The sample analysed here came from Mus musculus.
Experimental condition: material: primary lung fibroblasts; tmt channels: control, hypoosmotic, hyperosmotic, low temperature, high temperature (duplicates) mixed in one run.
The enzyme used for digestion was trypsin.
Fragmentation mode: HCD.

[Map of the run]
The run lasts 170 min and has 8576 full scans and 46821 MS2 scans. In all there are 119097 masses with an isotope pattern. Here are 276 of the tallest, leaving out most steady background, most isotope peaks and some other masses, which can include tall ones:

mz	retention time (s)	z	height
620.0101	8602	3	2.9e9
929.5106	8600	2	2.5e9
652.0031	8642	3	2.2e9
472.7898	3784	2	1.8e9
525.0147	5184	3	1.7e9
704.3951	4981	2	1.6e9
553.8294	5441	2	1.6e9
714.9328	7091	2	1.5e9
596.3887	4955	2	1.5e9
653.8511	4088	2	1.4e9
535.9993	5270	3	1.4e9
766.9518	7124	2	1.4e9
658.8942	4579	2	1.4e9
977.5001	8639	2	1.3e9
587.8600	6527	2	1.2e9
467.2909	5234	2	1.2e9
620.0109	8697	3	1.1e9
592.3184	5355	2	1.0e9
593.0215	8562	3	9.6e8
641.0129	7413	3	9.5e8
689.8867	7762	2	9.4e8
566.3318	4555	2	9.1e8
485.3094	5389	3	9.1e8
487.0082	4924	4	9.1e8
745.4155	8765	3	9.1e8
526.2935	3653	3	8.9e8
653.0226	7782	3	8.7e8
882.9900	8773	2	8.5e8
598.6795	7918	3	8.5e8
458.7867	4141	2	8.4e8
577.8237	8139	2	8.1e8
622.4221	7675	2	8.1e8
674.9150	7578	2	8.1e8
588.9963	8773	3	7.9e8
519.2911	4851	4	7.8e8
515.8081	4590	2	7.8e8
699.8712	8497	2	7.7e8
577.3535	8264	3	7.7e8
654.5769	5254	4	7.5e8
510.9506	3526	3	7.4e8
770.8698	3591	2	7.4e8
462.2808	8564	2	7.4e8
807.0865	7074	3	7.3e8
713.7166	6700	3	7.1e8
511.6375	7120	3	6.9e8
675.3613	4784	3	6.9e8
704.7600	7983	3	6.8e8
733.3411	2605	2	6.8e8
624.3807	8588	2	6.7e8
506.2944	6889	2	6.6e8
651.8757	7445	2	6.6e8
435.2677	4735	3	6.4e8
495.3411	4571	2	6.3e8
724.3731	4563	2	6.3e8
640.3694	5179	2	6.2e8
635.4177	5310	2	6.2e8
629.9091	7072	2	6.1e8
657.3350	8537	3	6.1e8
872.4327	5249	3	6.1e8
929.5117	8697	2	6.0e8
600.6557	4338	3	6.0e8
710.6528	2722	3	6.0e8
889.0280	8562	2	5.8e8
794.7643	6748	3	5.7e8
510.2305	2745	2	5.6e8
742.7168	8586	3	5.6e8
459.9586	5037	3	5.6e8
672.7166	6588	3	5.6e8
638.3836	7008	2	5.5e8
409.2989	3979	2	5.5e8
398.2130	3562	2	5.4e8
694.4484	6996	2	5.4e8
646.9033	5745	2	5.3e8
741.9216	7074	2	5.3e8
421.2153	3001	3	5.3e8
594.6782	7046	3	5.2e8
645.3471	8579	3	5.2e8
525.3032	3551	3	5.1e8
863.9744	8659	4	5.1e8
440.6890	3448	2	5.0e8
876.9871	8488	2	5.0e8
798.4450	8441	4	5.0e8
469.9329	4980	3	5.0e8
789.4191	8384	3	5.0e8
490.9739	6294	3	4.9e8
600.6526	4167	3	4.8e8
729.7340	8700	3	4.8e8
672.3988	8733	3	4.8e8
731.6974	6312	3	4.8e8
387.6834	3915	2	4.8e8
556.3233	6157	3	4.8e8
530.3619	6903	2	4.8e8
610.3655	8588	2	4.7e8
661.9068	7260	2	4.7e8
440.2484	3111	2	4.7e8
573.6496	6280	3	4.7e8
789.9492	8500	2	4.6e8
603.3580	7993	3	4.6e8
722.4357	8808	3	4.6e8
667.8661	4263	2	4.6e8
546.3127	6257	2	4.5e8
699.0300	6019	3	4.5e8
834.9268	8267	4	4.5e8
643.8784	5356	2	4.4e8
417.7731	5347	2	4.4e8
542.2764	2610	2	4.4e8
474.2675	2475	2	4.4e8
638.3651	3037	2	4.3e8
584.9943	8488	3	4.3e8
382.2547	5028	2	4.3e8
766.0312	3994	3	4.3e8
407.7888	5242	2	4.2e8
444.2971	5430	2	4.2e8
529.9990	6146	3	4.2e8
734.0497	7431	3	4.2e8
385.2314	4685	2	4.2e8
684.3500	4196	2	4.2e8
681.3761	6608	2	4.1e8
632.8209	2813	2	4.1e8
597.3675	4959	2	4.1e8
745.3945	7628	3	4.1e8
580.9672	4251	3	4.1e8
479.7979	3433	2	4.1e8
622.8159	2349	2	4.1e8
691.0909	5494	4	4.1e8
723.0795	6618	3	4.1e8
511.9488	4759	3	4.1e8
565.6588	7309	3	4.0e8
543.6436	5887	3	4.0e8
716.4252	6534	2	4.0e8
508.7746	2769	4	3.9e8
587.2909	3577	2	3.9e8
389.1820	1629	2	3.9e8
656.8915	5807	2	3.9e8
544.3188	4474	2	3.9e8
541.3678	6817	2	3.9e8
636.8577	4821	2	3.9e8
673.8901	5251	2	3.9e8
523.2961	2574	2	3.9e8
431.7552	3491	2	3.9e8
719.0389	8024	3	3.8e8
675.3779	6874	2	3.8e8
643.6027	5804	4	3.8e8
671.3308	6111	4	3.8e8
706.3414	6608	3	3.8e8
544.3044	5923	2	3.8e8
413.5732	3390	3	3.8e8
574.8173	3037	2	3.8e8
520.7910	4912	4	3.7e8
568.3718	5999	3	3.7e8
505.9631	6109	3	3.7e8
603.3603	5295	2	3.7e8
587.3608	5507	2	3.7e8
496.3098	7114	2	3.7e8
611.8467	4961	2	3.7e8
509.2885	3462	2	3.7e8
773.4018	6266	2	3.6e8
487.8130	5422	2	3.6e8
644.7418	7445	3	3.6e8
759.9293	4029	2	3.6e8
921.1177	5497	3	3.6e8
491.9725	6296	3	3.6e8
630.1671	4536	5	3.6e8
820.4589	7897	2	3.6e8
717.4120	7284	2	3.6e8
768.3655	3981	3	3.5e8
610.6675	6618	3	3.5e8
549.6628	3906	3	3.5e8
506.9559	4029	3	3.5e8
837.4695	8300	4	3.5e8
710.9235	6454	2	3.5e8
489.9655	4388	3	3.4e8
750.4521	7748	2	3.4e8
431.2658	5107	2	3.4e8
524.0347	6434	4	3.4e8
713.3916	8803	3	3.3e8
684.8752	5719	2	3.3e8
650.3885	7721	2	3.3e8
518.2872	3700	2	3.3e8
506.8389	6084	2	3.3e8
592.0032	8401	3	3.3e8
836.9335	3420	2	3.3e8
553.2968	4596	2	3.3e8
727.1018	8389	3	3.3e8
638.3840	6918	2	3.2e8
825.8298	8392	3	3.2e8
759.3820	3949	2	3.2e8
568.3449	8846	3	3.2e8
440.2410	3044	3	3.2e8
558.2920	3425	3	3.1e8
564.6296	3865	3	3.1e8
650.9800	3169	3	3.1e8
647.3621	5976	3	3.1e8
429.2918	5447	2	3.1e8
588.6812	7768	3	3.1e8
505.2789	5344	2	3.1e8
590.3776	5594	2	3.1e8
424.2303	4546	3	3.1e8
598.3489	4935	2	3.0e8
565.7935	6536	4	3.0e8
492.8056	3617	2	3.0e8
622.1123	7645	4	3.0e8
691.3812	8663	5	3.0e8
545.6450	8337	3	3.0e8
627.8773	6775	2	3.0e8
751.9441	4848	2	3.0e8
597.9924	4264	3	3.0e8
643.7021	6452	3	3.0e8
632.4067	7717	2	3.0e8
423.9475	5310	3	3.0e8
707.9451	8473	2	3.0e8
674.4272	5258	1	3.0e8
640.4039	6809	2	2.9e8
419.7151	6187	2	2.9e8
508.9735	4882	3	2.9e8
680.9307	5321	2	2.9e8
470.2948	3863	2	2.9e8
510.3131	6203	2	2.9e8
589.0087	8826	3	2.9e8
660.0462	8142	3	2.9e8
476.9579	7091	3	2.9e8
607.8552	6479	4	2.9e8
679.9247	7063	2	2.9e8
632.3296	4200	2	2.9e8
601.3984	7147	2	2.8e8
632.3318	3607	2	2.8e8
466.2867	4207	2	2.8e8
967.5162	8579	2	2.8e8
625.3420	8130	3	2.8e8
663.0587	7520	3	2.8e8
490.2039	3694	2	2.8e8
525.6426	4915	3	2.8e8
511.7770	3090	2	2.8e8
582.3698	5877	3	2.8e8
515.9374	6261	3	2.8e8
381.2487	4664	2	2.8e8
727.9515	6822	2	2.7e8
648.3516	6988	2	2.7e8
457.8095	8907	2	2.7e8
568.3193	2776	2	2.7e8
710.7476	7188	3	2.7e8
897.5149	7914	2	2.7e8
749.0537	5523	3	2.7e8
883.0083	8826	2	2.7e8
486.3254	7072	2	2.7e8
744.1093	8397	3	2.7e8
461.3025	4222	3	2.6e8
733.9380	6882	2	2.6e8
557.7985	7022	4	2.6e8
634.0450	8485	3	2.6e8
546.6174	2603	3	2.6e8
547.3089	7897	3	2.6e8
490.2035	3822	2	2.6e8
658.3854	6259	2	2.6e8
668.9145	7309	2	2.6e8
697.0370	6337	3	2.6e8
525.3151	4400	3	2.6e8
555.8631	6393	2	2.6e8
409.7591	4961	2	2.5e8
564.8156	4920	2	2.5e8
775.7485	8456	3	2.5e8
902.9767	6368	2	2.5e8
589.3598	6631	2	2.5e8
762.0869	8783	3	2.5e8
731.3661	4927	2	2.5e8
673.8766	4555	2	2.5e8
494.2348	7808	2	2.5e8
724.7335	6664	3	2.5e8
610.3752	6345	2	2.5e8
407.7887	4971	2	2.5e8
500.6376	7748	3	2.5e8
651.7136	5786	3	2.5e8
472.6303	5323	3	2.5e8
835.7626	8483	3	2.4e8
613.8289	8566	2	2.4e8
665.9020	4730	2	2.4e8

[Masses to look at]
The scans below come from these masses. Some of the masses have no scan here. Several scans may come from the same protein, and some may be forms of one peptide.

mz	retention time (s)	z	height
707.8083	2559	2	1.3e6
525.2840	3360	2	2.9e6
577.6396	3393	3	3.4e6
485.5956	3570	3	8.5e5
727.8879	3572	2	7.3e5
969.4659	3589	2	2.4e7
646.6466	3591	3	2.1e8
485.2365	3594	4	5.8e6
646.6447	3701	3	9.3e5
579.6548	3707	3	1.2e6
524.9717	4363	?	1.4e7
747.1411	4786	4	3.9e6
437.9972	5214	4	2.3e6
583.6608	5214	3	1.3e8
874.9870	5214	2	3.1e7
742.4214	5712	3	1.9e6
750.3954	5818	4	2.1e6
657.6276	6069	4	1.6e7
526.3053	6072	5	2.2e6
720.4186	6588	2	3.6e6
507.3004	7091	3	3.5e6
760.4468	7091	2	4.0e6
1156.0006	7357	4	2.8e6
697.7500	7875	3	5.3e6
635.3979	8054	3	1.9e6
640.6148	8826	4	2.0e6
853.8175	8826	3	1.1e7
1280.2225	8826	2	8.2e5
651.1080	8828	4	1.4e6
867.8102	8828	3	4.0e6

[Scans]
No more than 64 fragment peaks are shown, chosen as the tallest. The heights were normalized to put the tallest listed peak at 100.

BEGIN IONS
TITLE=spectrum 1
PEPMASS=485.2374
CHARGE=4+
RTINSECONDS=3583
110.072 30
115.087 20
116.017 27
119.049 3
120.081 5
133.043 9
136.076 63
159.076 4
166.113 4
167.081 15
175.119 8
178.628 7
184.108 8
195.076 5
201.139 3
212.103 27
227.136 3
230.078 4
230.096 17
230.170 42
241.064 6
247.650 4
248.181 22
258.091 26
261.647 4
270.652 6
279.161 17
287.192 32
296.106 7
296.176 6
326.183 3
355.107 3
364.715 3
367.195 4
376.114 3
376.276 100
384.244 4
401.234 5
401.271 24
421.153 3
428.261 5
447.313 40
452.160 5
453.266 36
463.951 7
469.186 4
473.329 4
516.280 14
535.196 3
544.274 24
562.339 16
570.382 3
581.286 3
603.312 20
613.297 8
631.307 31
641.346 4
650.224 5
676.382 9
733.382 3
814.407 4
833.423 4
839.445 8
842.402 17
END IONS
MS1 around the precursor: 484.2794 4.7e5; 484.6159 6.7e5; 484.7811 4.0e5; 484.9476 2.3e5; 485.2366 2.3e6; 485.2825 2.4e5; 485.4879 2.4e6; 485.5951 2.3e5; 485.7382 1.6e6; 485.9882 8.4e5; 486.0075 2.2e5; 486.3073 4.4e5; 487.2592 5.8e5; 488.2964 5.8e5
Proposed sequence: (tmt)-GPC(cam)SPNPC(cam)YNDAK(tmt)
Assignment confidence: 99%
Assigned peaks:
133.043 → imm. C(cam)
136.076 → imm. Y
184.108 → internal PN-28
212.103 → internal PN
230.078 → internal ND
230.096 → internal PC(cam)-28
230.170 → tag ion
258.091 → internal PC(cam)
287.192 → b1
376.276 → y1
384.244 → b2
421.153 → internal PC(cam)Y
447.313 → y2
469.186 → internal PNPC(cam)
516.280 → a3
535.196 → internal NPC(cam)Y
544.274 → b3
562.339 → y3
603.312 → a4
613.297 → b4-18
631.307 → b4
650.224 → internal PC(cam)YND
676.382 → y4
814.407 → a6
839.445 → y5
842.402 → b6

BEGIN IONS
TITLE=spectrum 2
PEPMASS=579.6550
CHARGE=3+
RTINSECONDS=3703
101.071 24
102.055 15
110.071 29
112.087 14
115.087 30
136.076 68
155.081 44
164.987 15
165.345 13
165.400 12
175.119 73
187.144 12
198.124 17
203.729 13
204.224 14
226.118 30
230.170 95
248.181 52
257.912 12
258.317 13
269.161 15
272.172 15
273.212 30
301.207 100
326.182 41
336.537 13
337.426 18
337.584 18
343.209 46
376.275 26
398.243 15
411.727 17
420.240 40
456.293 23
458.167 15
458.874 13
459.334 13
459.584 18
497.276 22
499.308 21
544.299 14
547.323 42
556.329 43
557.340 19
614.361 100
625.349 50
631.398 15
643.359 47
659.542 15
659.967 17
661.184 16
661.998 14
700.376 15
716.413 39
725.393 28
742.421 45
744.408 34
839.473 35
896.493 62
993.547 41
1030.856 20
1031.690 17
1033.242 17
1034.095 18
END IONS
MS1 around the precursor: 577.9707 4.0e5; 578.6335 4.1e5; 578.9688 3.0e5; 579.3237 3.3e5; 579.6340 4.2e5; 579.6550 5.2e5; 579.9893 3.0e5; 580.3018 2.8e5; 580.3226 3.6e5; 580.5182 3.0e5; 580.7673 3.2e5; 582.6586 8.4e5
Proposed sequence: (tmt)-APTGSTPGPQGTLPAR
Assignment confidence: 99%
Assigned peaks:
101.071 → imm. Q
112.087 → imm. R-17
155.081 → internal PG
175.119 → y1
198.124 → internal PQ-28
226.118 → internal PQ
230.170 → tag ion
273.212 → a1
301.207 → b1
326.182 → y3-17
343.209 → y3
411.727 → y8-17(2+)
420.240 → y8(2+)
456.293 → y4
497.276 → y10(2+)
499.308 → b3
556.329 → b4
557.340 → y5
614.361 → y6
625.349 → b5-18
643.359 → b5
716.413 → a6
725.393 → y7-17
742.421 → y7
744.408 → b6
839.473 → y8
896.493 → y9
993.547 → y10

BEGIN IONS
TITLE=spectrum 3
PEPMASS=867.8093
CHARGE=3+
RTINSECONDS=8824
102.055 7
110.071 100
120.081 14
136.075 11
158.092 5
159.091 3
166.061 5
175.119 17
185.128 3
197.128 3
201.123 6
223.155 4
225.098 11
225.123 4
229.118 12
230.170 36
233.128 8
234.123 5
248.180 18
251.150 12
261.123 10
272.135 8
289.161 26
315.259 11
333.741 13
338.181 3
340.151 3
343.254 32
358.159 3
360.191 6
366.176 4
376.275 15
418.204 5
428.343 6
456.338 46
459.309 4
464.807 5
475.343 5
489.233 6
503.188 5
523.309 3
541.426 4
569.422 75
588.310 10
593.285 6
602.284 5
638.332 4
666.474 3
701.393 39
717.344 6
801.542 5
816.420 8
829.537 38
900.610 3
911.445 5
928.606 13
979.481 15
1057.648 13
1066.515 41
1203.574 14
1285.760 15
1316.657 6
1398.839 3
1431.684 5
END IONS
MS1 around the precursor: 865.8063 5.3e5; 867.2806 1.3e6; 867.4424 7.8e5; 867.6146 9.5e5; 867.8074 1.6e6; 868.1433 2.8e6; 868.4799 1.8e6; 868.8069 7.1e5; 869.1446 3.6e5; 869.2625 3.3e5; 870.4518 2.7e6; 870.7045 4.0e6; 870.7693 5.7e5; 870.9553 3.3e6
Proposed sequence: (tmt)-LILPYVELDLHSYDLGIENR
Assignment confidence: 99%
Assigned peaks:
102.055 → imm. E
110.071 → imm. H
136.075 → imm. Y
158.092 → y1-17
175.119 → y1
201.123 → internal VE-28
223.155 → internal LH-28
225.098 → internal HS
229.118 → internal VE
230.170 → tag ion
233.128 → internal PY-28
251.150 → internal LH
261.123 → internal PY
272.135 → y2-17
289.161 → y2
315.259 → a1
338.181 → internal LHS
340.151 → internal ELD-18
343.254 → b1
358.159 → internal ELD
360.191 → internal PYV
366.176 → internal DLH
418.204 → y3
428.343 → a2
456.338 → b2
489.233 → internal PYVE
503.188 → internal HSYD
541.426 → a3
569.422 → b3
588.310 → y5
593.285 → y10-18(2+)
666.474 → b4
701.393 → y6
717.344 → internal PYVELD
801.542 → a5
816.420 → y7
829.537 → b5
900.610 → a6
928.606 → b6
979.481 → y8
1057.648 → b7
1066.515 → y9
1203.574 → y10
1285.760 → b9
1316.657 → y11
1398.839 → b10
1431.684 → y12

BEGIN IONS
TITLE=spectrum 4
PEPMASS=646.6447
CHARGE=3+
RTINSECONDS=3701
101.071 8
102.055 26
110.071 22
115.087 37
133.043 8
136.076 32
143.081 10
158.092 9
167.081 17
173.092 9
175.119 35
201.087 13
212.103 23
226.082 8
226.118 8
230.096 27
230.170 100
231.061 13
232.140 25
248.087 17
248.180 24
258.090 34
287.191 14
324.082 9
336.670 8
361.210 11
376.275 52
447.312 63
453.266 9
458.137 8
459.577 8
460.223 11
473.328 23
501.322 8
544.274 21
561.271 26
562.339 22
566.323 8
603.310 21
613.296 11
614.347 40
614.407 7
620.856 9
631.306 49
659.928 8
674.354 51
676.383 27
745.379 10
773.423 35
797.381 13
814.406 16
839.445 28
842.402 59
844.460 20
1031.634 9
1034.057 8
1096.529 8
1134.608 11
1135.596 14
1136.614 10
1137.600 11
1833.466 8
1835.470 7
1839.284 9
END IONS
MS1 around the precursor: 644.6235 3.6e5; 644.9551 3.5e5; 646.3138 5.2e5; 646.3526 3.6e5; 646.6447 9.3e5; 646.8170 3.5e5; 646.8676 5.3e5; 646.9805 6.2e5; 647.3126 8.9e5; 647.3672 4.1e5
The same neutral mass as scan 1, at another charge, but 2 min later. Recurring here: scan 1's b3, b4, b6, y1, y2, y3, y4 and y5.
Proposed sequence: (tmt)-GPC(cam)SPNPC(cam)YNDAK(tmt)
Assignment confidence: 99%
Assigned peaks:
133.043 → imm. C(cam)
136.076 → imm. Y
230.170 → tag ion
287.191 → b1
376.275 → y1
447.312 → y2
544.274 → b3
562.339 → y3
603.310 → a4
613.296 → b4-18
631.306 → b4
676.383 → y4
814.406 → a6
839.445 → y5
842.402 → b6
1096.529 → y7

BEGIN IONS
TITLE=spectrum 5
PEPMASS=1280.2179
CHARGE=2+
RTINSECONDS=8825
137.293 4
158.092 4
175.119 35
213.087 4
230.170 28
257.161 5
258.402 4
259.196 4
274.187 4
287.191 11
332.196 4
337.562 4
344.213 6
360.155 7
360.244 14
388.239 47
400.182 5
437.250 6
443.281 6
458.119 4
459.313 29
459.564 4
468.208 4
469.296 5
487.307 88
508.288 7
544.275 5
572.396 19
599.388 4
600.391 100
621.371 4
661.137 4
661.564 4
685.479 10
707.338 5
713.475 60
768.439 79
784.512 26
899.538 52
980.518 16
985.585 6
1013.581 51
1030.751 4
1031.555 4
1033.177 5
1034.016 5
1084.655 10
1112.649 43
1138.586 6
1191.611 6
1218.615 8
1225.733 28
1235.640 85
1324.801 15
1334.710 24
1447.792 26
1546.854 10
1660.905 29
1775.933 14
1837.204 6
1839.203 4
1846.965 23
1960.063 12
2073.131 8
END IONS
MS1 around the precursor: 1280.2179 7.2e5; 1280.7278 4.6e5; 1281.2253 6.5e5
Proposed sequence: (tmt)-GTVLLADNVIVPGTPDFLAYVR
Assignment confidence: 99%
Assigned peaks:
158.092 → y1-17
175.119 → y1
213.087 → internal PD
230.170 → tag ion
257.161 → y2-17
259.196 → a1
274.187 → y2
287.191 → b1
332.196 → internal FLA
360.155 → internal PDF
360.244 → a2
388.239 → b2
400.182 → internal ADNV
437.250 → y3
459.313 → a3
468.208 → internal PGTPD
469.296 → b3-18
487.307 → b3
508.288 → y4
544.275 → internal PDFLA
572.396 → a4
600.391 → b4
621.371 → y5
685.479 → a5
707.338 → internal PDFLAY
713.475 → b5
768.439 → y6
784.512 → b6
899.538 → b7
980.518 → y8
985.585 → a8
1013.581 → b8
1084.655 → a9
1112.649 → b9
1138.586 → y10
1218.615 → y11-17
1225.733 → b10
1235.640 → y11
1324.801 → b11
1334.710 → y12
1447.792 → y13
1546.854 → y14
1660.905 → y15
1775.933 → y16
1846.965 → y17
1960.063 → y18
2073.131 → y19

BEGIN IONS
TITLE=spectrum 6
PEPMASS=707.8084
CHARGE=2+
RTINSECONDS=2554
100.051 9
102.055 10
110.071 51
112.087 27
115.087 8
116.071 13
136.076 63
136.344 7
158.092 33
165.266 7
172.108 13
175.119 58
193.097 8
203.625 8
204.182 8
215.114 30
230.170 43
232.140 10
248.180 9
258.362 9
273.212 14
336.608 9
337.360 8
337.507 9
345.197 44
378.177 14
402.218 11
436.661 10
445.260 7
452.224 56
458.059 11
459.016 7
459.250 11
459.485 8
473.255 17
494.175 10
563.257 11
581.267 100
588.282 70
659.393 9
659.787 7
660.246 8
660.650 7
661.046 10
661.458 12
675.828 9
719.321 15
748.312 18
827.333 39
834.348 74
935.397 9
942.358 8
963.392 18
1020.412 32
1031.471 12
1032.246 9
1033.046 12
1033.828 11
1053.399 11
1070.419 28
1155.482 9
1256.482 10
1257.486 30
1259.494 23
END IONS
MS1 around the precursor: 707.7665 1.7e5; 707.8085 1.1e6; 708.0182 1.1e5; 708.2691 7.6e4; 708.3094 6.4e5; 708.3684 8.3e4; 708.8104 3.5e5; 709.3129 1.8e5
Proposed sequence: (tmt)-DQDMDEGYGR
Assignment confidence: 99%
Assigned peaks:
102.055 → imm. E
112.087 → imm. R-17
136.076 → imm. Y
158.092 → y1-17
175.119 → y1
215.114 → y2-17
230.170 → tag ion
232.140 → y2
345.197 → b1
378.177 → y3-17
445.260 → a2
452.224 → y4
473.255 → b2
563.257 → y5-18
581.267 → y5
588.282 → b3
719.321 → b4
827.333 → y7
834.348 → b5
935.397 → a6
942.358 → y8
963.392 → b6
1020.412 → b7
1053.399 → y9-17
1070.419 → y9

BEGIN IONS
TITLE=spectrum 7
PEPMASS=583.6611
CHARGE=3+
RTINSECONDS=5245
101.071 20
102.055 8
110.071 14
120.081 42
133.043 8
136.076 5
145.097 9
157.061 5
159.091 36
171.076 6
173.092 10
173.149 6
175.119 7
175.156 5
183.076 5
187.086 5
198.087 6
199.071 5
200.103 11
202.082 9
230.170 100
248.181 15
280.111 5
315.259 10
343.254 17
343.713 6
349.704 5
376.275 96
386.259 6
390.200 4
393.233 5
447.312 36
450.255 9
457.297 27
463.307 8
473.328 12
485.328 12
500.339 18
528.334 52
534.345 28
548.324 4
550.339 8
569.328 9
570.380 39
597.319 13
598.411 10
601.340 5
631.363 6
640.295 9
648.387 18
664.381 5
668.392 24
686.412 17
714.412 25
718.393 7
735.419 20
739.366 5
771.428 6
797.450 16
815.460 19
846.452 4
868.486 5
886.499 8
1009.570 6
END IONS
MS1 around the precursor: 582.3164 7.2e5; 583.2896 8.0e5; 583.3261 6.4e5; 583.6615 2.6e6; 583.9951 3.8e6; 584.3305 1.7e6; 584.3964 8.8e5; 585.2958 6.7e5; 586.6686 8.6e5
Proposed sequence: (tmt)-INAWTAQSNSAK(tmt)
Assignment confidence: 99%
Assigned peaks:
101.071 → imm. Q
145.097 → internal TA-28
159.091 → imm. W
173.092 → internal TA
200.103 → internal AQ
202.082 → internal SN
230.170 → tag ion
315.259 → a1
343.254 → b1
376.275 → y1
447.312 → y2
457.297 → b2
500.339 → a3
528.334 → b3
534.345 → y3
631.363 → y4-17
648.387 → y4
714.412 → b4
718.393 → y5-17
735.419 → y5
797.450 → b5-18
815.460 → b5
846.452 → y6-17
868.486 → b6-18
886.499 → b6

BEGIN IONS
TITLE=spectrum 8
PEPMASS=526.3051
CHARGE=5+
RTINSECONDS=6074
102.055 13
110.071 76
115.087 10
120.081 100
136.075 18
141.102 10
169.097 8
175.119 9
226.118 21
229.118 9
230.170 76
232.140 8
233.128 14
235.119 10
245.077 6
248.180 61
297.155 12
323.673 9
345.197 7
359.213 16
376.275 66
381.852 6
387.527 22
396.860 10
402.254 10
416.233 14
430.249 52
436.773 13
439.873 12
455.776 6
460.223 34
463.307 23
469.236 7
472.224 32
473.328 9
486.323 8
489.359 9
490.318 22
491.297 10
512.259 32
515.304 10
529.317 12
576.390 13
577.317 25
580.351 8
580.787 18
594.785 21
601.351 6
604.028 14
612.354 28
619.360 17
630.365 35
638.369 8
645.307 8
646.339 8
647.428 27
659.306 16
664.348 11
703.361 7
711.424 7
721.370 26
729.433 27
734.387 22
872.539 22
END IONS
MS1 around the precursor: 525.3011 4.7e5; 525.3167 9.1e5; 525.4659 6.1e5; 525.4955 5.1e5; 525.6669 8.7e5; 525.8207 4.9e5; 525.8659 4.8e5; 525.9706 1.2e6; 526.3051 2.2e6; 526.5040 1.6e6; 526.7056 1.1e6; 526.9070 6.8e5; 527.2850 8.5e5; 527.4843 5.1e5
Proposed sequence: (tmt)-EAFSGPAAGK(tmt)PFHPQALSK(tmt)
Assignment confidence: 99%
Assigned peaks:
102.055 → imm. E
110.071 → imm. H
120.081 → imm. F
141.102 → internal PA-28
169.097 → internal PA
226.118 → internal PQ
230.170 → tag ion
235.119 → internal HP
297.155 → internal PQA
359.213 → b1
376.275 → y1
402.254 → a2
430.249 → b2
436.773 → y6(2+)
463.307 → y2
486.323 → internal AGK(tmt)
576.390 → y3
577.317 → b3
580.351 → y12(3+)
604.028 → y13(3+)
646.339 → b4-18
647.428 → y4
664.348 → b4
703.361 → b5-18
721.370 → b5
872.539 → y6

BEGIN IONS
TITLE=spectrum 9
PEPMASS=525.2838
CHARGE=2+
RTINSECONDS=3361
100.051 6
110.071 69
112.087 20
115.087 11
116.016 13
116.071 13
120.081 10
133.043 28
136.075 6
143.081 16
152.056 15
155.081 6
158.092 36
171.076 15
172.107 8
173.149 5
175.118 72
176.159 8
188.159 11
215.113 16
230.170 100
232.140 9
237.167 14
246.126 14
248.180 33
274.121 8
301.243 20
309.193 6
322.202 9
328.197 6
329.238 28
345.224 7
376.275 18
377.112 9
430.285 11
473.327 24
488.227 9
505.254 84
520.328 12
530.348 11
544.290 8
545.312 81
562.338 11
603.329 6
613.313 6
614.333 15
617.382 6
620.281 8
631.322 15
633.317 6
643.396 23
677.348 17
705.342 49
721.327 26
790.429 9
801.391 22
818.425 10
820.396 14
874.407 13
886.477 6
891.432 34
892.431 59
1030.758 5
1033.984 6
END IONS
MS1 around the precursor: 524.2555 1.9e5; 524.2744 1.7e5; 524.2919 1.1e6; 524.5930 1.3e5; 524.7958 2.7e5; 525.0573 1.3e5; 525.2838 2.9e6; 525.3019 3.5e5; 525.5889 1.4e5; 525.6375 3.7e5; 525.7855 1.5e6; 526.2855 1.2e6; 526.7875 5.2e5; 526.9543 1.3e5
Proposed sequence: (tmt)-VTDC(cam)LGR
Assignment confidence: 99%
Assigned peaks:
112.087 → imm. R-17
133.043 → imm. C(cam)
158.092 → y1-17
175.118 → y1
215.113 → y2-17
230.170 → tag ion
232.140 → y2
301.243 → a1
328.197 → y3-17
329.238 → b1
345.224 → y3
377.112 → internal TDC(cam)
430.285 → b2
488.227 → y4-17
505.254 → y4
545.312 → b3
620.281 → y5
677.348 → a4
705.342 → b4
721.327 → y6
790.429 → a5
818.425 → b5

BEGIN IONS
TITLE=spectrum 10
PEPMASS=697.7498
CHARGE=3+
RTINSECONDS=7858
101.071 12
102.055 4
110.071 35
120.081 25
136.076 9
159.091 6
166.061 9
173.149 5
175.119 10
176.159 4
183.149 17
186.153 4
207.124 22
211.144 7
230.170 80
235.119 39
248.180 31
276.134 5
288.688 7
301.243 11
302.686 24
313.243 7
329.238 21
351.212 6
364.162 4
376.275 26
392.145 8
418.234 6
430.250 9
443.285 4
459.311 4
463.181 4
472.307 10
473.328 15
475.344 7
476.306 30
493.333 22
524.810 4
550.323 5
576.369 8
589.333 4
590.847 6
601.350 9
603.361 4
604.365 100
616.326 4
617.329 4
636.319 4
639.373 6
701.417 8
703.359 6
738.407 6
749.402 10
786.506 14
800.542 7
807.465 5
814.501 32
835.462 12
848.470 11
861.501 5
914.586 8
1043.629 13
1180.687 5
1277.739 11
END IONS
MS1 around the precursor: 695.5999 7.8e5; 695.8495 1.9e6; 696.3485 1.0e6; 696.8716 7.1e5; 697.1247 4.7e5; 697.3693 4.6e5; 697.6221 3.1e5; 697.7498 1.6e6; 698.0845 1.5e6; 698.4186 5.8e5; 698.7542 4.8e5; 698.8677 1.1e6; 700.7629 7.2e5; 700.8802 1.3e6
Proposed sequence: (tmt)-VFQPLPHENK(tmt)PLTL
Assignment confidence: 99%
Assigned peaks:
101.071 → imm. Q
102.055 → imm. E
110.071 → imm. H
120.081 → imm. F
230.170 → tag ion
301.243 → a1
329.238 → b1
364.162 → internal PHE
443.285 → y4
476.306 → b2
524.810 → b7(2+)
576.369 → a3
589.333 → b8(2+)
590.847 → y8(2+)
601.350 → internal ENK(tmt)
604.365 → b3
639.373 → y9(2+)
701.417 → b4
738.407 → internal HENK(tmt)
786.506 → a5
800.542 → y5
814.501 → b5
835.462 → internal PHENK(tmt)
914.586 → y6
1043.629 → y7
1180.687 → y8
1277.739 → y9

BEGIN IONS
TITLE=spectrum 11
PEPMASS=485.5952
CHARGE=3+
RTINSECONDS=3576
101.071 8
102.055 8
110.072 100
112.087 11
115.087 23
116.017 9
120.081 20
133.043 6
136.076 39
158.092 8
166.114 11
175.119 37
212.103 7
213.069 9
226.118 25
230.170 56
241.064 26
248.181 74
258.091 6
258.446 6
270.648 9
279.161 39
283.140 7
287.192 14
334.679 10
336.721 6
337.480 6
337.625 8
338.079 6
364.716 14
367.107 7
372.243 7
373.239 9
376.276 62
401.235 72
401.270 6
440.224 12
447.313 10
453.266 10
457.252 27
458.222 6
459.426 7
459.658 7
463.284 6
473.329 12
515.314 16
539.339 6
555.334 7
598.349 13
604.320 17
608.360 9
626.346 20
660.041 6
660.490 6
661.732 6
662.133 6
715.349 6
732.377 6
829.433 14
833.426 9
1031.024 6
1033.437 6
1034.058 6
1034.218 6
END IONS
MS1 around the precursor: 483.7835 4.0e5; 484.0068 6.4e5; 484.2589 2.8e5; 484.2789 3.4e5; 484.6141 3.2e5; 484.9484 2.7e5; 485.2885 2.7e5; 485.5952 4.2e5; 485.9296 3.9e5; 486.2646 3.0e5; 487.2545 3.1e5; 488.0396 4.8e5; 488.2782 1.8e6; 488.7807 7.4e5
Proposed sequence: (tmt)-GGGPQPQFPGQR
Assignment confidence: 99%
Assigned peaks:
101.071 → imm. Q
112.087 → imm. R-17
120.081 → imm. F
158.092 → y1-17
175.119 → y1
212.103 → internal GGP
230.170 → tag ion
283.140 → internal GPQ
287.192 → b1
373.239 → a3
401.235 → b3
440.224 → y4-17
457.252 → y4
598.349 → a5
604.320 → y5
626.346 → b5
715.349 → y6-17
732.377 → y6
829.433 → y7

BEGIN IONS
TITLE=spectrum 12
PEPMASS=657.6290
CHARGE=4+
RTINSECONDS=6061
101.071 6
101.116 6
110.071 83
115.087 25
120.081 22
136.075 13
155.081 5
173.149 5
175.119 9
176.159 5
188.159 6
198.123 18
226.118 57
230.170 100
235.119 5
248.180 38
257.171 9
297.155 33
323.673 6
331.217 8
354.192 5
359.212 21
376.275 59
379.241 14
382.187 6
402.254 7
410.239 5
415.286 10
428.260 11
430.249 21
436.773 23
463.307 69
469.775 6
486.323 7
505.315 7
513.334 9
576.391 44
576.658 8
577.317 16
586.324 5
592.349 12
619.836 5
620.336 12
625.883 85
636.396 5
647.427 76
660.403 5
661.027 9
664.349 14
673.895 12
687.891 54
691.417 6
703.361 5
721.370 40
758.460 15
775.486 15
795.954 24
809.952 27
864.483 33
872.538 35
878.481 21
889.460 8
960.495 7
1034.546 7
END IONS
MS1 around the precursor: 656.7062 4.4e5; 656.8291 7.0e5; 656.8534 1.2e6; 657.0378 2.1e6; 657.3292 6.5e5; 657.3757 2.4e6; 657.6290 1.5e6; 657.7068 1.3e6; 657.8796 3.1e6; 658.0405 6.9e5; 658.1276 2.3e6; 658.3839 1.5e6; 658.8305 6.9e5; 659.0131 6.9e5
Same neutral mass as scan 8, at another charge and at about the same time. Shared peaks include scan 8's b4, b5, y1, y2, y3, y4, y6 and y6(2+).
Proposed sequence: (tmt)-EAFSGPAAGK(tmt)PFHPQALSK(tmt)
Assignment confidence: 99%
Assigned peaks:
101.071 → imm. Q
110.071 → imm. H
120.081 → imm. F
155.081 → internal GP
198.123 → internal PQ-28
226.118 → internal PQ
230.170 → tag ion
235.119 → internal HP
297.155 → internal PQA
331.217 → a1
359.212 → b1
376.275 → y1
379.241 → y5-18(2+)
382.187 → internal PFH
402.254 → a2
410.239 → internal PQAL
415.286 → internal GK(tmt)
428.260 → y6-17(2+)
430.249 → b2
436.773 → y6(2+)
463.307 → y2
486.323 → internal AGK(tmt)
576.391 → y3
577.317 → b3
647.427 → y4
661.027 → b15(3+)
664.349 → b4
687.891 → b10(2+)
703.361 → b5-18
721.370 → b5
758.460 → y5-17
775.486 → y5
809.952 → b12(2+)
872.538 → y6
878.481 → b13(2+)
889.460 → b7
960.495 → b8

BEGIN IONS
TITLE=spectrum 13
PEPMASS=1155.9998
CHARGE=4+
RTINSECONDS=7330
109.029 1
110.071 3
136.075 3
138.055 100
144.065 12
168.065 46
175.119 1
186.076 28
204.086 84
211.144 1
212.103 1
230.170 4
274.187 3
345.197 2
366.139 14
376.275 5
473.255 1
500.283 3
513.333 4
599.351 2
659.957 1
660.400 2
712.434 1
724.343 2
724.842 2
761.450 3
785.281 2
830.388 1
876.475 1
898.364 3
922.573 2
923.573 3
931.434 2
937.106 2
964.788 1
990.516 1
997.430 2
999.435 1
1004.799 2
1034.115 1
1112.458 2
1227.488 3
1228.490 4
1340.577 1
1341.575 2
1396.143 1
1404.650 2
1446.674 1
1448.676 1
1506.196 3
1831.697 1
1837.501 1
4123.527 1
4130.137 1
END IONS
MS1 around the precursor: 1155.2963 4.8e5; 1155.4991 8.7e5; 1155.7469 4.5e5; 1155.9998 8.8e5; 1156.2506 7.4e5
Proposed sequence: unassigned

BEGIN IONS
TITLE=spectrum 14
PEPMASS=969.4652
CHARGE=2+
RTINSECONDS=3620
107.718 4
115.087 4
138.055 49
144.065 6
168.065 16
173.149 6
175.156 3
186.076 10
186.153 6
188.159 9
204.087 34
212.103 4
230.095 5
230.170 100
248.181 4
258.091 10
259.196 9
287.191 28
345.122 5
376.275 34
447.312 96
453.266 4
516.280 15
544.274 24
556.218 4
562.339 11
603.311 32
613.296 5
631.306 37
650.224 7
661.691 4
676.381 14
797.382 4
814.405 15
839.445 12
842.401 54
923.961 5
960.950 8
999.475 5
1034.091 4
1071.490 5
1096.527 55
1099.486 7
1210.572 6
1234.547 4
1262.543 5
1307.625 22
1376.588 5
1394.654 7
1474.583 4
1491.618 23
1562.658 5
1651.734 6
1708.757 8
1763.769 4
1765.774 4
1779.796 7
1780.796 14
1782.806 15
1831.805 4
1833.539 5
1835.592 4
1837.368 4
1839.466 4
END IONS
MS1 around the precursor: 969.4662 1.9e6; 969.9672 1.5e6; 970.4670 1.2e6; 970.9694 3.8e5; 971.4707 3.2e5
Same neutral mass as scan 4, at another charge. Recurring here: that scan's b4, b6, y1, y2, y3, y4, y5 and y7.
Proposed sequence: (tmt)-GPC(cam)SPNPC(cam)YNDAK(tmt)
Assignment confidence: 99%
Assigned peaks:
212.103 → internal PN
230.095 → internal PC(cam)-28
230.170 → tag ion
258.091 → internal PC(cam)
259.196 → a1
287.191 → b1
345.122 → internal PC(cam)S
376.275 → y1
447.312 → y2
516.280 → a3
544.274 → b3
556.218 → internal PC(cam)SPN
562.339 → y3
603.311 → a4
613.296 → b4-18
631.306 → b4
650.224 → internal PC(cam)YND
676.381 → y4
814.405 → a6
839.445 → y5
842.401 → b6
960.950 → parent-17(2+)
999.475 → y6
1071.490 → a8
1096.527 → y7
1099.486 → b8
1210.572 → y8
1234.547 → a9
1262.543 → b9
1307.625 → y9
1376.588 → b10
1394.654 → y10
1474.583 → b11-17
1491.618 → b11
1562.658 → b12
1651.734 → y12

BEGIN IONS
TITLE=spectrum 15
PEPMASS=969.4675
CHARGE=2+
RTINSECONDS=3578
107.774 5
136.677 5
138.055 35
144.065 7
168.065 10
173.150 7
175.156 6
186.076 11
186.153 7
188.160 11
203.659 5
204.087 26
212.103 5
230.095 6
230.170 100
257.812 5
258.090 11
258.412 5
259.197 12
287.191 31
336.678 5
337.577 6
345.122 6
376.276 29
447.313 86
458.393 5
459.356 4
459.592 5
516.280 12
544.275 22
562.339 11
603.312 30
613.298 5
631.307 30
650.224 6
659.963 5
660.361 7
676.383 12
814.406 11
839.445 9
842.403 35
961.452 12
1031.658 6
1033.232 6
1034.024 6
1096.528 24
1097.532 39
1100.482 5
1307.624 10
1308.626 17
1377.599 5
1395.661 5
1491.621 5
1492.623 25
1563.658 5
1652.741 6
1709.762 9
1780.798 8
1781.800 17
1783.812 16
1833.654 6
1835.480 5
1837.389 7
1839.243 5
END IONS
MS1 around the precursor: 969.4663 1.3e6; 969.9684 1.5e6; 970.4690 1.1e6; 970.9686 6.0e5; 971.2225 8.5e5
Same neutral mass as scan 1, at another charge and at about the same time. Recurring here: scan 1's b3, b4, b6, y1, y2, y3, y4 and y5.
Proposed sequence: (tmt)-GPC(cam)SPNPC(cam)YNDAK(tmt)
Assignment confidence: 99%
Assigned peaks:
230.170 → tag ion
259.197 → a1
287.191 → b1
345.122 → internal PC(cam)S
376.276 → y1
447.313 → y2
516.280 → a3
544.275 → b3
562.339 → y3
603.312 → a4
613.298 → b4-18
631.307 → b4
650.224 → internal PC(cam)YND
676.383 → y4
814.406 → a6
839.445 → y5
842.403 → b6
1096.528 → y7
1307.624 → y9
1491.621 → b11

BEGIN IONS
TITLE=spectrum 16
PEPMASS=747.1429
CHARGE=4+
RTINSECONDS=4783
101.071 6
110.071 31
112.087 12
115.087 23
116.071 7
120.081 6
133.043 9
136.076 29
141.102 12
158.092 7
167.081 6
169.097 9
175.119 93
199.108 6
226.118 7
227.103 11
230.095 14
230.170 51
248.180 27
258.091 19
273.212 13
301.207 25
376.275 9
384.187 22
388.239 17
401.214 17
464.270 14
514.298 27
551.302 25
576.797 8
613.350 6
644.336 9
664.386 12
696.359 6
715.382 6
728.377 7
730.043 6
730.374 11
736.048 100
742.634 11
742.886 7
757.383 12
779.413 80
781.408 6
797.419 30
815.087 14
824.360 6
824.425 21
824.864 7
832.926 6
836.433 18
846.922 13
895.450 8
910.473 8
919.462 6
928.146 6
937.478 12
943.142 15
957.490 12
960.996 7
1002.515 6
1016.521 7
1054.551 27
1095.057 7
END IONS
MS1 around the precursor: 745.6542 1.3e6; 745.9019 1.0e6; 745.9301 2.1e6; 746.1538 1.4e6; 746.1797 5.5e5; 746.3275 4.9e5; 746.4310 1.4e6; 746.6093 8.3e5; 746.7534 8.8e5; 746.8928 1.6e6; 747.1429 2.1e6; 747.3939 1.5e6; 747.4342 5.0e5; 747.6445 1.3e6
Proposed sequence: (tmt)-AYSIDGPNTSRPQSARPSINEIPER via the M+1 peak
Assignment confidence: 99%
Assigned peaks:
101.071 → imm. Q
112.087 → imm. R-17
136.076 → imm. Y
158.092 → y1-17
175.119 → y1
199.108 → internal PE-28
226.118 → internal PQ
227.103 → internal PE
230.170 → tag ion
273.212 → a1
301.207 → b1
384.187 → y3-17
401.214 → y3
464.270 → b2
514.298 → y4
551.302 → b3
644.336 → b16(3+)
664.386 → b4
696.359 → b11(2+)
736.048 → y20(3+)
742.634 → parent-17(4+)
742.886 → parent-17(4+) M+1
757.383 → y6
779.413 → b5
781.408 → b20(3+)
797.419 → y14(2+)
824.425 → b21(3+)
836.433 → b6
895.450 → y24(3+)
910.473 → y16-17(2+)
937.478 → b24(3+)
957.490 → y8
960.996 → y17-17(2+)
1054.551 → y9
1095.057 → y20-17(2+)

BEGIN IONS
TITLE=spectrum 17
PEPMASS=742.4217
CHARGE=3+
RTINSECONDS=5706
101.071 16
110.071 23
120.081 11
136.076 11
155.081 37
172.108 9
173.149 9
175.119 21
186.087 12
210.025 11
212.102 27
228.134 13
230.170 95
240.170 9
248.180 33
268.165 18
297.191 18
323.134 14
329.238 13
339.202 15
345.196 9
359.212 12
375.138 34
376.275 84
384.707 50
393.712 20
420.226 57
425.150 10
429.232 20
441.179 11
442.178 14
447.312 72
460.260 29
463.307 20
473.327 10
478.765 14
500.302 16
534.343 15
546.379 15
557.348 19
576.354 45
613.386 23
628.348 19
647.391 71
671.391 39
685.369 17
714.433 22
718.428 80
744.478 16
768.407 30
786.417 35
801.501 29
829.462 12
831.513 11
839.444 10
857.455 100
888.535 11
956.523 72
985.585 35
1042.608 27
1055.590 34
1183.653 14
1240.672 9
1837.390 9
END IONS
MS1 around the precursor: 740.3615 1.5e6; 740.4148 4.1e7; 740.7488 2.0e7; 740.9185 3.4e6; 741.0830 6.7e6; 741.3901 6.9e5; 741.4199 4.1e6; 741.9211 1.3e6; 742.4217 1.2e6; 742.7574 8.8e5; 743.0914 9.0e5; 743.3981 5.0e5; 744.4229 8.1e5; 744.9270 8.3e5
Proposed sequence: (tmt)-ETPAGTAVVQGPGLAAEAK(tmt)
Assignment confidence: 99%
Assigned peaks:
101.071 → imm. Q
155.081 → internal GP
186.087 → internal QG
212.102 → internal GPG
228.134 → internal VQ
230.170 → tag ion
268.165 → internal PGL
339.202 → internal PGLA
359.212 → b1
376.275 → y1
447.312 → y2
460.260 → b2
576.354 → y3
628.348 → b4
647.391 → y4
685.369 → b5
718.428 → y5
768.407 → b6-18
786.417 → b6
829.462 → a7
831.513 → y6
839.444 → b7-18
857.455 → b7
888.535 → y7
956.523 → b8
985.585 → y8
1042.608 → y9
1055.590 → b9
1183.653 → b10
1240.672 → b11

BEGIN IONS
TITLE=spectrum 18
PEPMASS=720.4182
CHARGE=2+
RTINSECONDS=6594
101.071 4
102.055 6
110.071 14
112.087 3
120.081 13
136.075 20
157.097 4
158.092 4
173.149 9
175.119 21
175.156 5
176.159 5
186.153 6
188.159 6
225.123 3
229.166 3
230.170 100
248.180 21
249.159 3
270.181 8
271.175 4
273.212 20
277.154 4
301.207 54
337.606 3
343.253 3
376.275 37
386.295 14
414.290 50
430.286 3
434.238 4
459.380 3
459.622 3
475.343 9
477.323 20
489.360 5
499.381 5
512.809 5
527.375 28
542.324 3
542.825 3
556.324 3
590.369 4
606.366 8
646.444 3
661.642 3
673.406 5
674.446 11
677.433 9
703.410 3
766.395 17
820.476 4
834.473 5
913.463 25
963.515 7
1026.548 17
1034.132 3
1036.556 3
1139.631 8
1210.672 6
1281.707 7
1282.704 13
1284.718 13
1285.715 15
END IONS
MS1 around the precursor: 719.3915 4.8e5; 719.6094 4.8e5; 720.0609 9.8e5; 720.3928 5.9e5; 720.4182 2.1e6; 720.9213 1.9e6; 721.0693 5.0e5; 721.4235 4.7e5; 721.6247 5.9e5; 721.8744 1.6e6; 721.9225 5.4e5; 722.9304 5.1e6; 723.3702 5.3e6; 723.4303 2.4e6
Proposed sequence: (tmt)-AIIFC(cam)ETK(tmt)
Assignment confidence: 99%
Assigned peaks:
102.055 → imm. E
120.081 → imm. F
230.170 → tag ion
273.212 → a1
301.207 → b1
376.275 → y1
386.295 → a2
414.290 → b2
477.323 → y2
499.381 → a3
527.375 → b3
606.366 → y3
646.444 → a4
674.446 → b4
766.395 → y4
834.473 → b5
913.463 → y5
963.515 → b6
1026.548 → y6
1139.631 → y7

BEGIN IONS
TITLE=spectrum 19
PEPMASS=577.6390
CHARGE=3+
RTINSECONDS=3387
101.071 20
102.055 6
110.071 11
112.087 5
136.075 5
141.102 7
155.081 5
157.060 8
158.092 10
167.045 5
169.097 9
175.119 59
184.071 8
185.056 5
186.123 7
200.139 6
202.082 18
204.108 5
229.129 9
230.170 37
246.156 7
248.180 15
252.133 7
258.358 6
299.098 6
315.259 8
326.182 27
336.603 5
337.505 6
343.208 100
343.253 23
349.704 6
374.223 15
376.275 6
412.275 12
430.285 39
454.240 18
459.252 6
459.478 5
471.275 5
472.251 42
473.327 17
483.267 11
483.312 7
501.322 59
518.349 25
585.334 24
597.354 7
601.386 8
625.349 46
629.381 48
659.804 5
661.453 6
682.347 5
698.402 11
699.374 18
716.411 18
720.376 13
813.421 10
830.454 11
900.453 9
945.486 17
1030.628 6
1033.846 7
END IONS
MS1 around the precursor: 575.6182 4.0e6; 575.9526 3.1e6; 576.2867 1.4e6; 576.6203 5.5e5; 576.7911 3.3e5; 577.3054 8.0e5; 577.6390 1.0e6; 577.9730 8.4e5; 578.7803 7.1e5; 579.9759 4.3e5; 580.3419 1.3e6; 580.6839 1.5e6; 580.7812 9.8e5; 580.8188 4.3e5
Proposed sequence: (tmt)-LSAQSNSNNIEPAR via the M+1 peak
Assignment confidence: 99%
Assigned peaks:
101.071 → imm. Q
102.055 → imm. E
112.087 → imm. R-17
141.102 → internal PA-28
158.092 → y1-17
169.097 → internal PA
175.119 → y1
184.071 → internal SN-18
202.082 → internal SN
229.129 → y2-17
230.170 → tag ion
246.156 → y2
315.259 → a1
326.182 → y3-17
343.208 → y3
343.253 → b1
412.275 → b2-18
430.285 → b2
454.240 → y4-18
472.251 → y4
473.327 → a3
483.312 → b3-18
501.322 → b3
585.334 → y5
601.386 → a4
629.381 → b4
682.347 → y6-17
698.402 → b5-18
699.374 → y6
716.411 → b5
813.421 → y7
830.454 → b6
900.453 → y8

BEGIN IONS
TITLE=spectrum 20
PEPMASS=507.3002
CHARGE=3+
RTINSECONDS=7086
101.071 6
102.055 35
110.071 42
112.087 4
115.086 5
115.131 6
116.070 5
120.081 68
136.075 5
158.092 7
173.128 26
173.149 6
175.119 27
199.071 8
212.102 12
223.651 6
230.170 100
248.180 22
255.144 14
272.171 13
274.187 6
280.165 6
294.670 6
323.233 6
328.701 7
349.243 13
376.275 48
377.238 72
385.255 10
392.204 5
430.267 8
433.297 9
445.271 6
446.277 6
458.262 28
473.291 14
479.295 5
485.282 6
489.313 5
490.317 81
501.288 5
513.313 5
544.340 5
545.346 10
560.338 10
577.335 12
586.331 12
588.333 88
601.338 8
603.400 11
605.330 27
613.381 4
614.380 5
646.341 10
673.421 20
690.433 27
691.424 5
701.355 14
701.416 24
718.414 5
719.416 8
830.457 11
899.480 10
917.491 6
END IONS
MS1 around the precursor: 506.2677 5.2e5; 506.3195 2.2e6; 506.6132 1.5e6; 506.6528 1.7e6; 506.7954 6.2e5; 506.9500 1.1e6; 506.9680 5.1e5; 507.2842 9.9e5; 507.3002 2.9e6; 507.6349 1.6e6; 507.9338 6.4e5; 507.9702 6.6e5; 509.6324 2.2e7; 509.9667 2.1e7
Proposed sequence: (tmt)-FPNLESINK(tmt)
Assignment confidence: 99%
Assigned peaks:
102.055 → imm. E
120.081 → imm. F
212.102 → internal PN
230.170 → tag ion
349.243 → a1
376.275 → y1
377.238 → b1
473.291 → y2-17
490.317 → y2
560.338 → a3
588.333 → b3
603.400 → y3
673.421 → a4
690.433 → y4
701.416 → b4
830.457 → b5
899.480 → b6-18
917.491 → b6

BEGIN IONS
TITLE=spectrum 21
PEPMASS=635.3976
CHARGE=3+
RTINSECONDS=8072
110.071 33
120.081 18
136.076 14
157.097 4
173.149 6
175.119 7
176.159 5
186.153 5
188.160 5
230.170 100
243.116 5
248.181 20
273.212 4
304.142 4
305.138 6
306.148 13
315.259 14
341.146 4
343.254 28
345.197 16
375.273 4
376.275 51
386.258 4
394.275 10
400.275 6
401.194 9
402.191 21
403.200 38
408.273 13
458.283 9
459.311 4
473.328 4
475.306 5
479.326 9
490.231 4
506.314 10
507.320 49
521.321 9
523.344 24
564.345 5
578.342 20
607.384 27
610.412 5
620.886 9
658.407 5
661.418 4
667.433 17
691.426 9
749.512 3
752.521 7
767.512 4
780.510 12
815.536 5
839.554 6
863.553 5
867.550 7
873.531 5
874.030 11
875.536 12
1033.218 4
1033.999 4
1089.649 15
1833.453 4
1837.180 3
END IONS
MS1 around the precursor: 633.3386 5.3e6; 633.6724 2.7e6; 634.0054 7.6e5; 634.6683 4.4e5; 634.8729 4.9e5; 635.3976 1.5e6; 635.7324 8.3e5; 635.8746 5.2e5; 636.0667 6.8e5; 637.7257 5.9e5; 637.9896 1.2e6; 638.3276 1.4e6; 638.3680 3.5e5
Proposed sequence: (tmt)-DLK(tmt)PENLLFK(tmt)
Assignment confidence: 99%
Assigned peaks:
120.081 → imm. F
230.170 → tag ion
341.146 → internal PEN
345.197 → b1
376.275 → y1
408.273 → b3(2+)
458.283 → b2
506.314 → y2-17
521.321 → b5(2+)
523.344 → y2
578.342 → b6(2+)
691.426 → b8(2+)
749.512 → y4
815.536 → b3
863.553 → y5
1089.649 → y7

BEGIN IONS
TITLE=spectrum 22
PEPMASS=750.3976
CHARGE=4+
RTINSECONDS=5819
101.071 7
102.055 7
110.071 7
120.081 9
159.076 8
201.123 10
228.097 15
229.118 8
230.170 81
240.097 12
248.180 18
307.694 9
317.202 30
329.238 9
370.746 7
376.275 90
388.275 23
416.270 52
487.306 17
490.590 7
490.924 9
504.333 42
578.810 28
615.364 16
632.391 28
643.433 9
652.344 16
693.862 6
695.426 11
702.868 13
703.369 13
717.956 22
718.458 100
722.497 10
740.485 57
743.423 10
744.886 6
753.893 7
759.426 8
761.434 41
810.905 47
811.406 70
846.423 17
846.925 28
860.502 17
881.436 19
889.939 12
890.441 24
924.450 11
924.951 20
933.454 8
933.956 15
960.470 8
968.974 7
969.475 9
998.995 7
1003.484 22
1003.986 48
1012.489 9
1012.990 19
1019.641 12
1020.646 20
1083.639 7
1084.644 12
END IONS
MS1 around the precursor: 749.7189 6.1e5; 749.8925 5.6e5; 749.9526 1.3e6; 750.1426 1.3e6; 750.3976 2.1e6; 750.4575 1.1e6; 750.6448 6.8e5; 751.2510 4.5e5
Proposed sequence: (tmt)-VSATERPADFTTDASSASLVEQQK(tmt) via the M+2 peak
Assignment confidence: 99%
Assigned peaks:
101.071 → imm. Q
102.055 → imm. E
120.081 → imm. F
159.076 → internal SA
201.123 → internal SL
229.118 → internal VE
230.170 → tag ion
329.238 → b1
376.275 → y1
388.275 → a2
416.270 → b2
487.306 → b3
504.333 → y2
578.810 → b9(2+)
615.364 → y3-17
632.391 → y3
652.344 → b10(2+)
693.862 → b11-18(2+)
702.868 → b11(2+)
703.369 → b11(2+) M+1
743.423 → y4-18
744.886 → b12-17(2+)
761.434 → y4
810.905 → b13(2+)
811.406 → b13(2+) M+1
846.423 → b14(2+)
846.925 → b14(2+) M+1
860.502 → y5
889.939 → b15(2+)
890.441 → b15(2+) M+1
924.450 → b16-18(2+)
924.951 → b16-18(2+) M+1
933.454 → b16(2+)
933.956 → b16(2+) M+1
968.974 → b17(2+)
969.475 → y16-18(2+)
1003.484 → b18-18(2+)
1003.986 → b18-17(2+)
1012.489 → b18(2+)
1012.990 → b18(2+) M+1

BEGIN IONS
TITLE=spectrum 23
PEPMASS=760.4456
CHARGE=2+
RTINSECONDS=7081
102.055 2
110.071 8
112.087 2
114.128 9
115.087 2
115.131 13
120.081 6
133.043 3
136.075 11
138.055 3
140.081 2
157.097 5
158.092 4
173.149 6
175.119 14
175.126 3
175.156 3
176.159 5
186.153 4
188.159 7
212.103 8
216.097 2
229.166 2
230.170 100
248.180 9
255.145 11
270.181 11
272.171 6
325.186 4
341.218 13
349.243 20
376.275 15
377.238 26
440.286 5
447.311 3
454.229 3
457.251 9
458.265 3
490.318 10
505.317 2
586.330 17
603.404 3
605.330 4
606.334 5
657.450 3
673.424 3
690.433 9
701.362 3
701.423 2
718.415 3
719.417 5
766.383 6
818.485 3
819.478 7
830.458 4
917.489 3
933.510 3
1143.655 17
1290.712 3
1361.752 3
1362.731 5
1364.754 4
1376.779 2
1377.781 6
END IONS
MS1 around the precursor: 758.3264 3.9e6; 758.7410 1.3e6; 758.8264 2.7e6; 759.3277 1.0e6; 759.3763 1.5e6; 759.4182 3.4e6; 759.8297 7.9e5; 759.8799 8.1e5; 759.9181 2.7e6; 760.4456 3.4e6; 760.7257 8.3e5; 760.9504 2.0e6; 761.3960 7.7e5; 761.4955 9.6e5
The same neutral mass as scan 20, in a different charge state and at about the same time. Recurring here: scan 20's b1, b4, b5, b6, y1, y2, y3 and y4.
Proposed sequence: (tmt)-FPNLESINK(tmt)
Assignment confidence: 99%
Assigned peaks:
102.055 → imm. E
120.081 → imm. F
230.170 → tag ion
325.186 → internal PNL
349.243 → a1
376.275 → y1
377.238 → b1
454.229 → internal PNLE
458.265 → y6-17(2+)
490.318 → y2
603.404 → y3
673.424 → a4
690.433 → y4
701.423 → b4
819.478 → y5
830.458 → b5
917.489 → b6
1143.655 → y8

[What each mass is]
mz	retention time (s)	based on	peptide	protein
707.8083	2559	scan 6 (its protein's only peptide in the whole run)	(tmt)-DQDMDEGYGR	Ylpm1 (rests on one peptide)
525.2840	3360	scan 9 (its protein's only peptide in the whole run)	(tmt)-VTDC(cam)LGR	Plscr4 (rests on one peptide)
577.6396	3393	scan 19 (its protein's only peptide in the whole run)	(tmt)-LSAQSNSNNIEPAR via the M+1 peak	Trip12 (rests on one peptide)
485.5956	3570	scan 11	(tmt)-GGGPQPQFPGQR	Dido1
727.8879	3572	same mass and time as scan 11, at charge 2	(tmt)-GGGPQPQFPGQR	Dido1
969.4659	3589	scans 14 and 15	(tmt)-GPC(cam)SPNPC(cam)YNDAK(tmt)	Mfge8
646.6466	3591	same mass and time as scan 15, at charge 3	(tmt)-GPC(cam)SPNPC(cam)YNDAK(tmt)	Mfge8
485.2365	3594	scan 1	(tmt)-GPC(cam)SPNPC(cam)YNDAK(tmt)	Mfge8
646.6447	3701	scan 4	(tmt)-GPC(cam)SPNPC(cam)YNDAK(tmt)	Mfge8
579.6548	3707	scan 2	(tmt)-APTGSTPGPQGTLPAR	Dido1
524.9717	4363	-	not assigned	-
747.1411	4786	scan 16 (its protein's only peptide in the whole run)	(tmt)-AYSIDGPNTSRPQSARPSINEIPER via the M+1 peak	Erbin (rests on one peptide)
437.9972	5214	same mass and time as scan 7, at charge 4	(tmt)-INAWTAQSNSAK(tmt)	Mfge8
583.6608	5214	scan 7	(tmt)-INAWTAQSNSAK(tmt)	Mfge8
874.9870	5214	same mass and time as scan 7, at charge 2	(tmt)-INAWTAQSNSAK(tmt)	Mfge8
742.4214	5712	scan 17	(tmt)-ETPAGTAVVQGPGLAAEAK(tmt)	Dido1
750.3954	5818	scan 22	(tmt)-VSATERPADFTTDASSASLVEQQK(tmt) via the M+2 peak	Dido1
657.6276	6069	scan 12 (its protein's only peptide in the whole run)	(tmt)-EAFSGPAAGK(tmt)PFHPQALSK(tmt)	Uncharacterized protein FLJ45252 homolog (Q6PIU9) (rests on one peptide)
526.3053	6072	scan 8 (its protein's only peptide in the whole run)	(tmt)-EAFSGPAAGK(tmt)PFHPQALSK(tmt)	Uncharacterized protein FLJ45252 homolog (Q6PIU9) (rests on one peptide)
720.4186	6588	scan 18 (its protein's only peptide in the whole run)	(tmt)-AIIFC(cam)ETK(tmt)	Ddx50 (rests on one peptide)
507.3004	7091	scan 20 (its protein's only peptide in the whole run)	(tmt)-FPNLESINK(tmt)	Erbin (rests on one peptide)
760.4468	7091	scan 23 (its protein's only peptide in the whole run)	(tmt)-FPNLESINK(tmt)	Erbin (rests on one peptide)
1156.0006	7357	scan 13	not assigned	-
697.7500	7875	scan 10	(tmt)-VFQPLPHENK(tmt)PLTL	Cstb
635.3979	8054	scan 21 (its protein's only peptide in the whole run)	(tmt)-DLK(tmt)PENLLFK(tmt)	Mapkapk5 (rests on one peptide)
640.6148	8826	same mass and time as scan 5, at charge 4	(tmt)-GTVLLADNVIVPGTPDFLAYVR	Comt
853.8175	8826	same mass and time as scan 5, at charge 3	(tmt)-GTVLLADNVIVPGTPDFLAYVR	Comt
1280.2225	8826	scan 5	(tmt)-GTVLLADNVIVPGTPDFLAYVR	Comt
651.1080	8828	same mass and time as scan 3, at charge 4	(tmt)-LILPYVELDLHSYDLGIENR	Idh1
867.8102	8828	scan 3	(tmt)-LILPYVELDLHSYDLGIENR	Idh1

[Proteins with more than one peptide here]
- Scans 1, 4, 7, 14 and 15: 2 peptides of Lactadherin (Mfge8, P21956). These scans cover residues 66-78 and 353-364 of its 463 residues.
- Scans 2, 11, 17 and 22: 4 peptides of Death-inducer obliterator 1 (Dido1, Q8C9B9). These scans cover residues 1446-1469, 1574-1608 and 1755-1766 of its 2256 residues.
- Scans 16, 20 and 23: 2 peptides of Erbin (Erbin, Q80TH2). These scans cover residues 810-818 and 1123-1147 of its 1402 residues.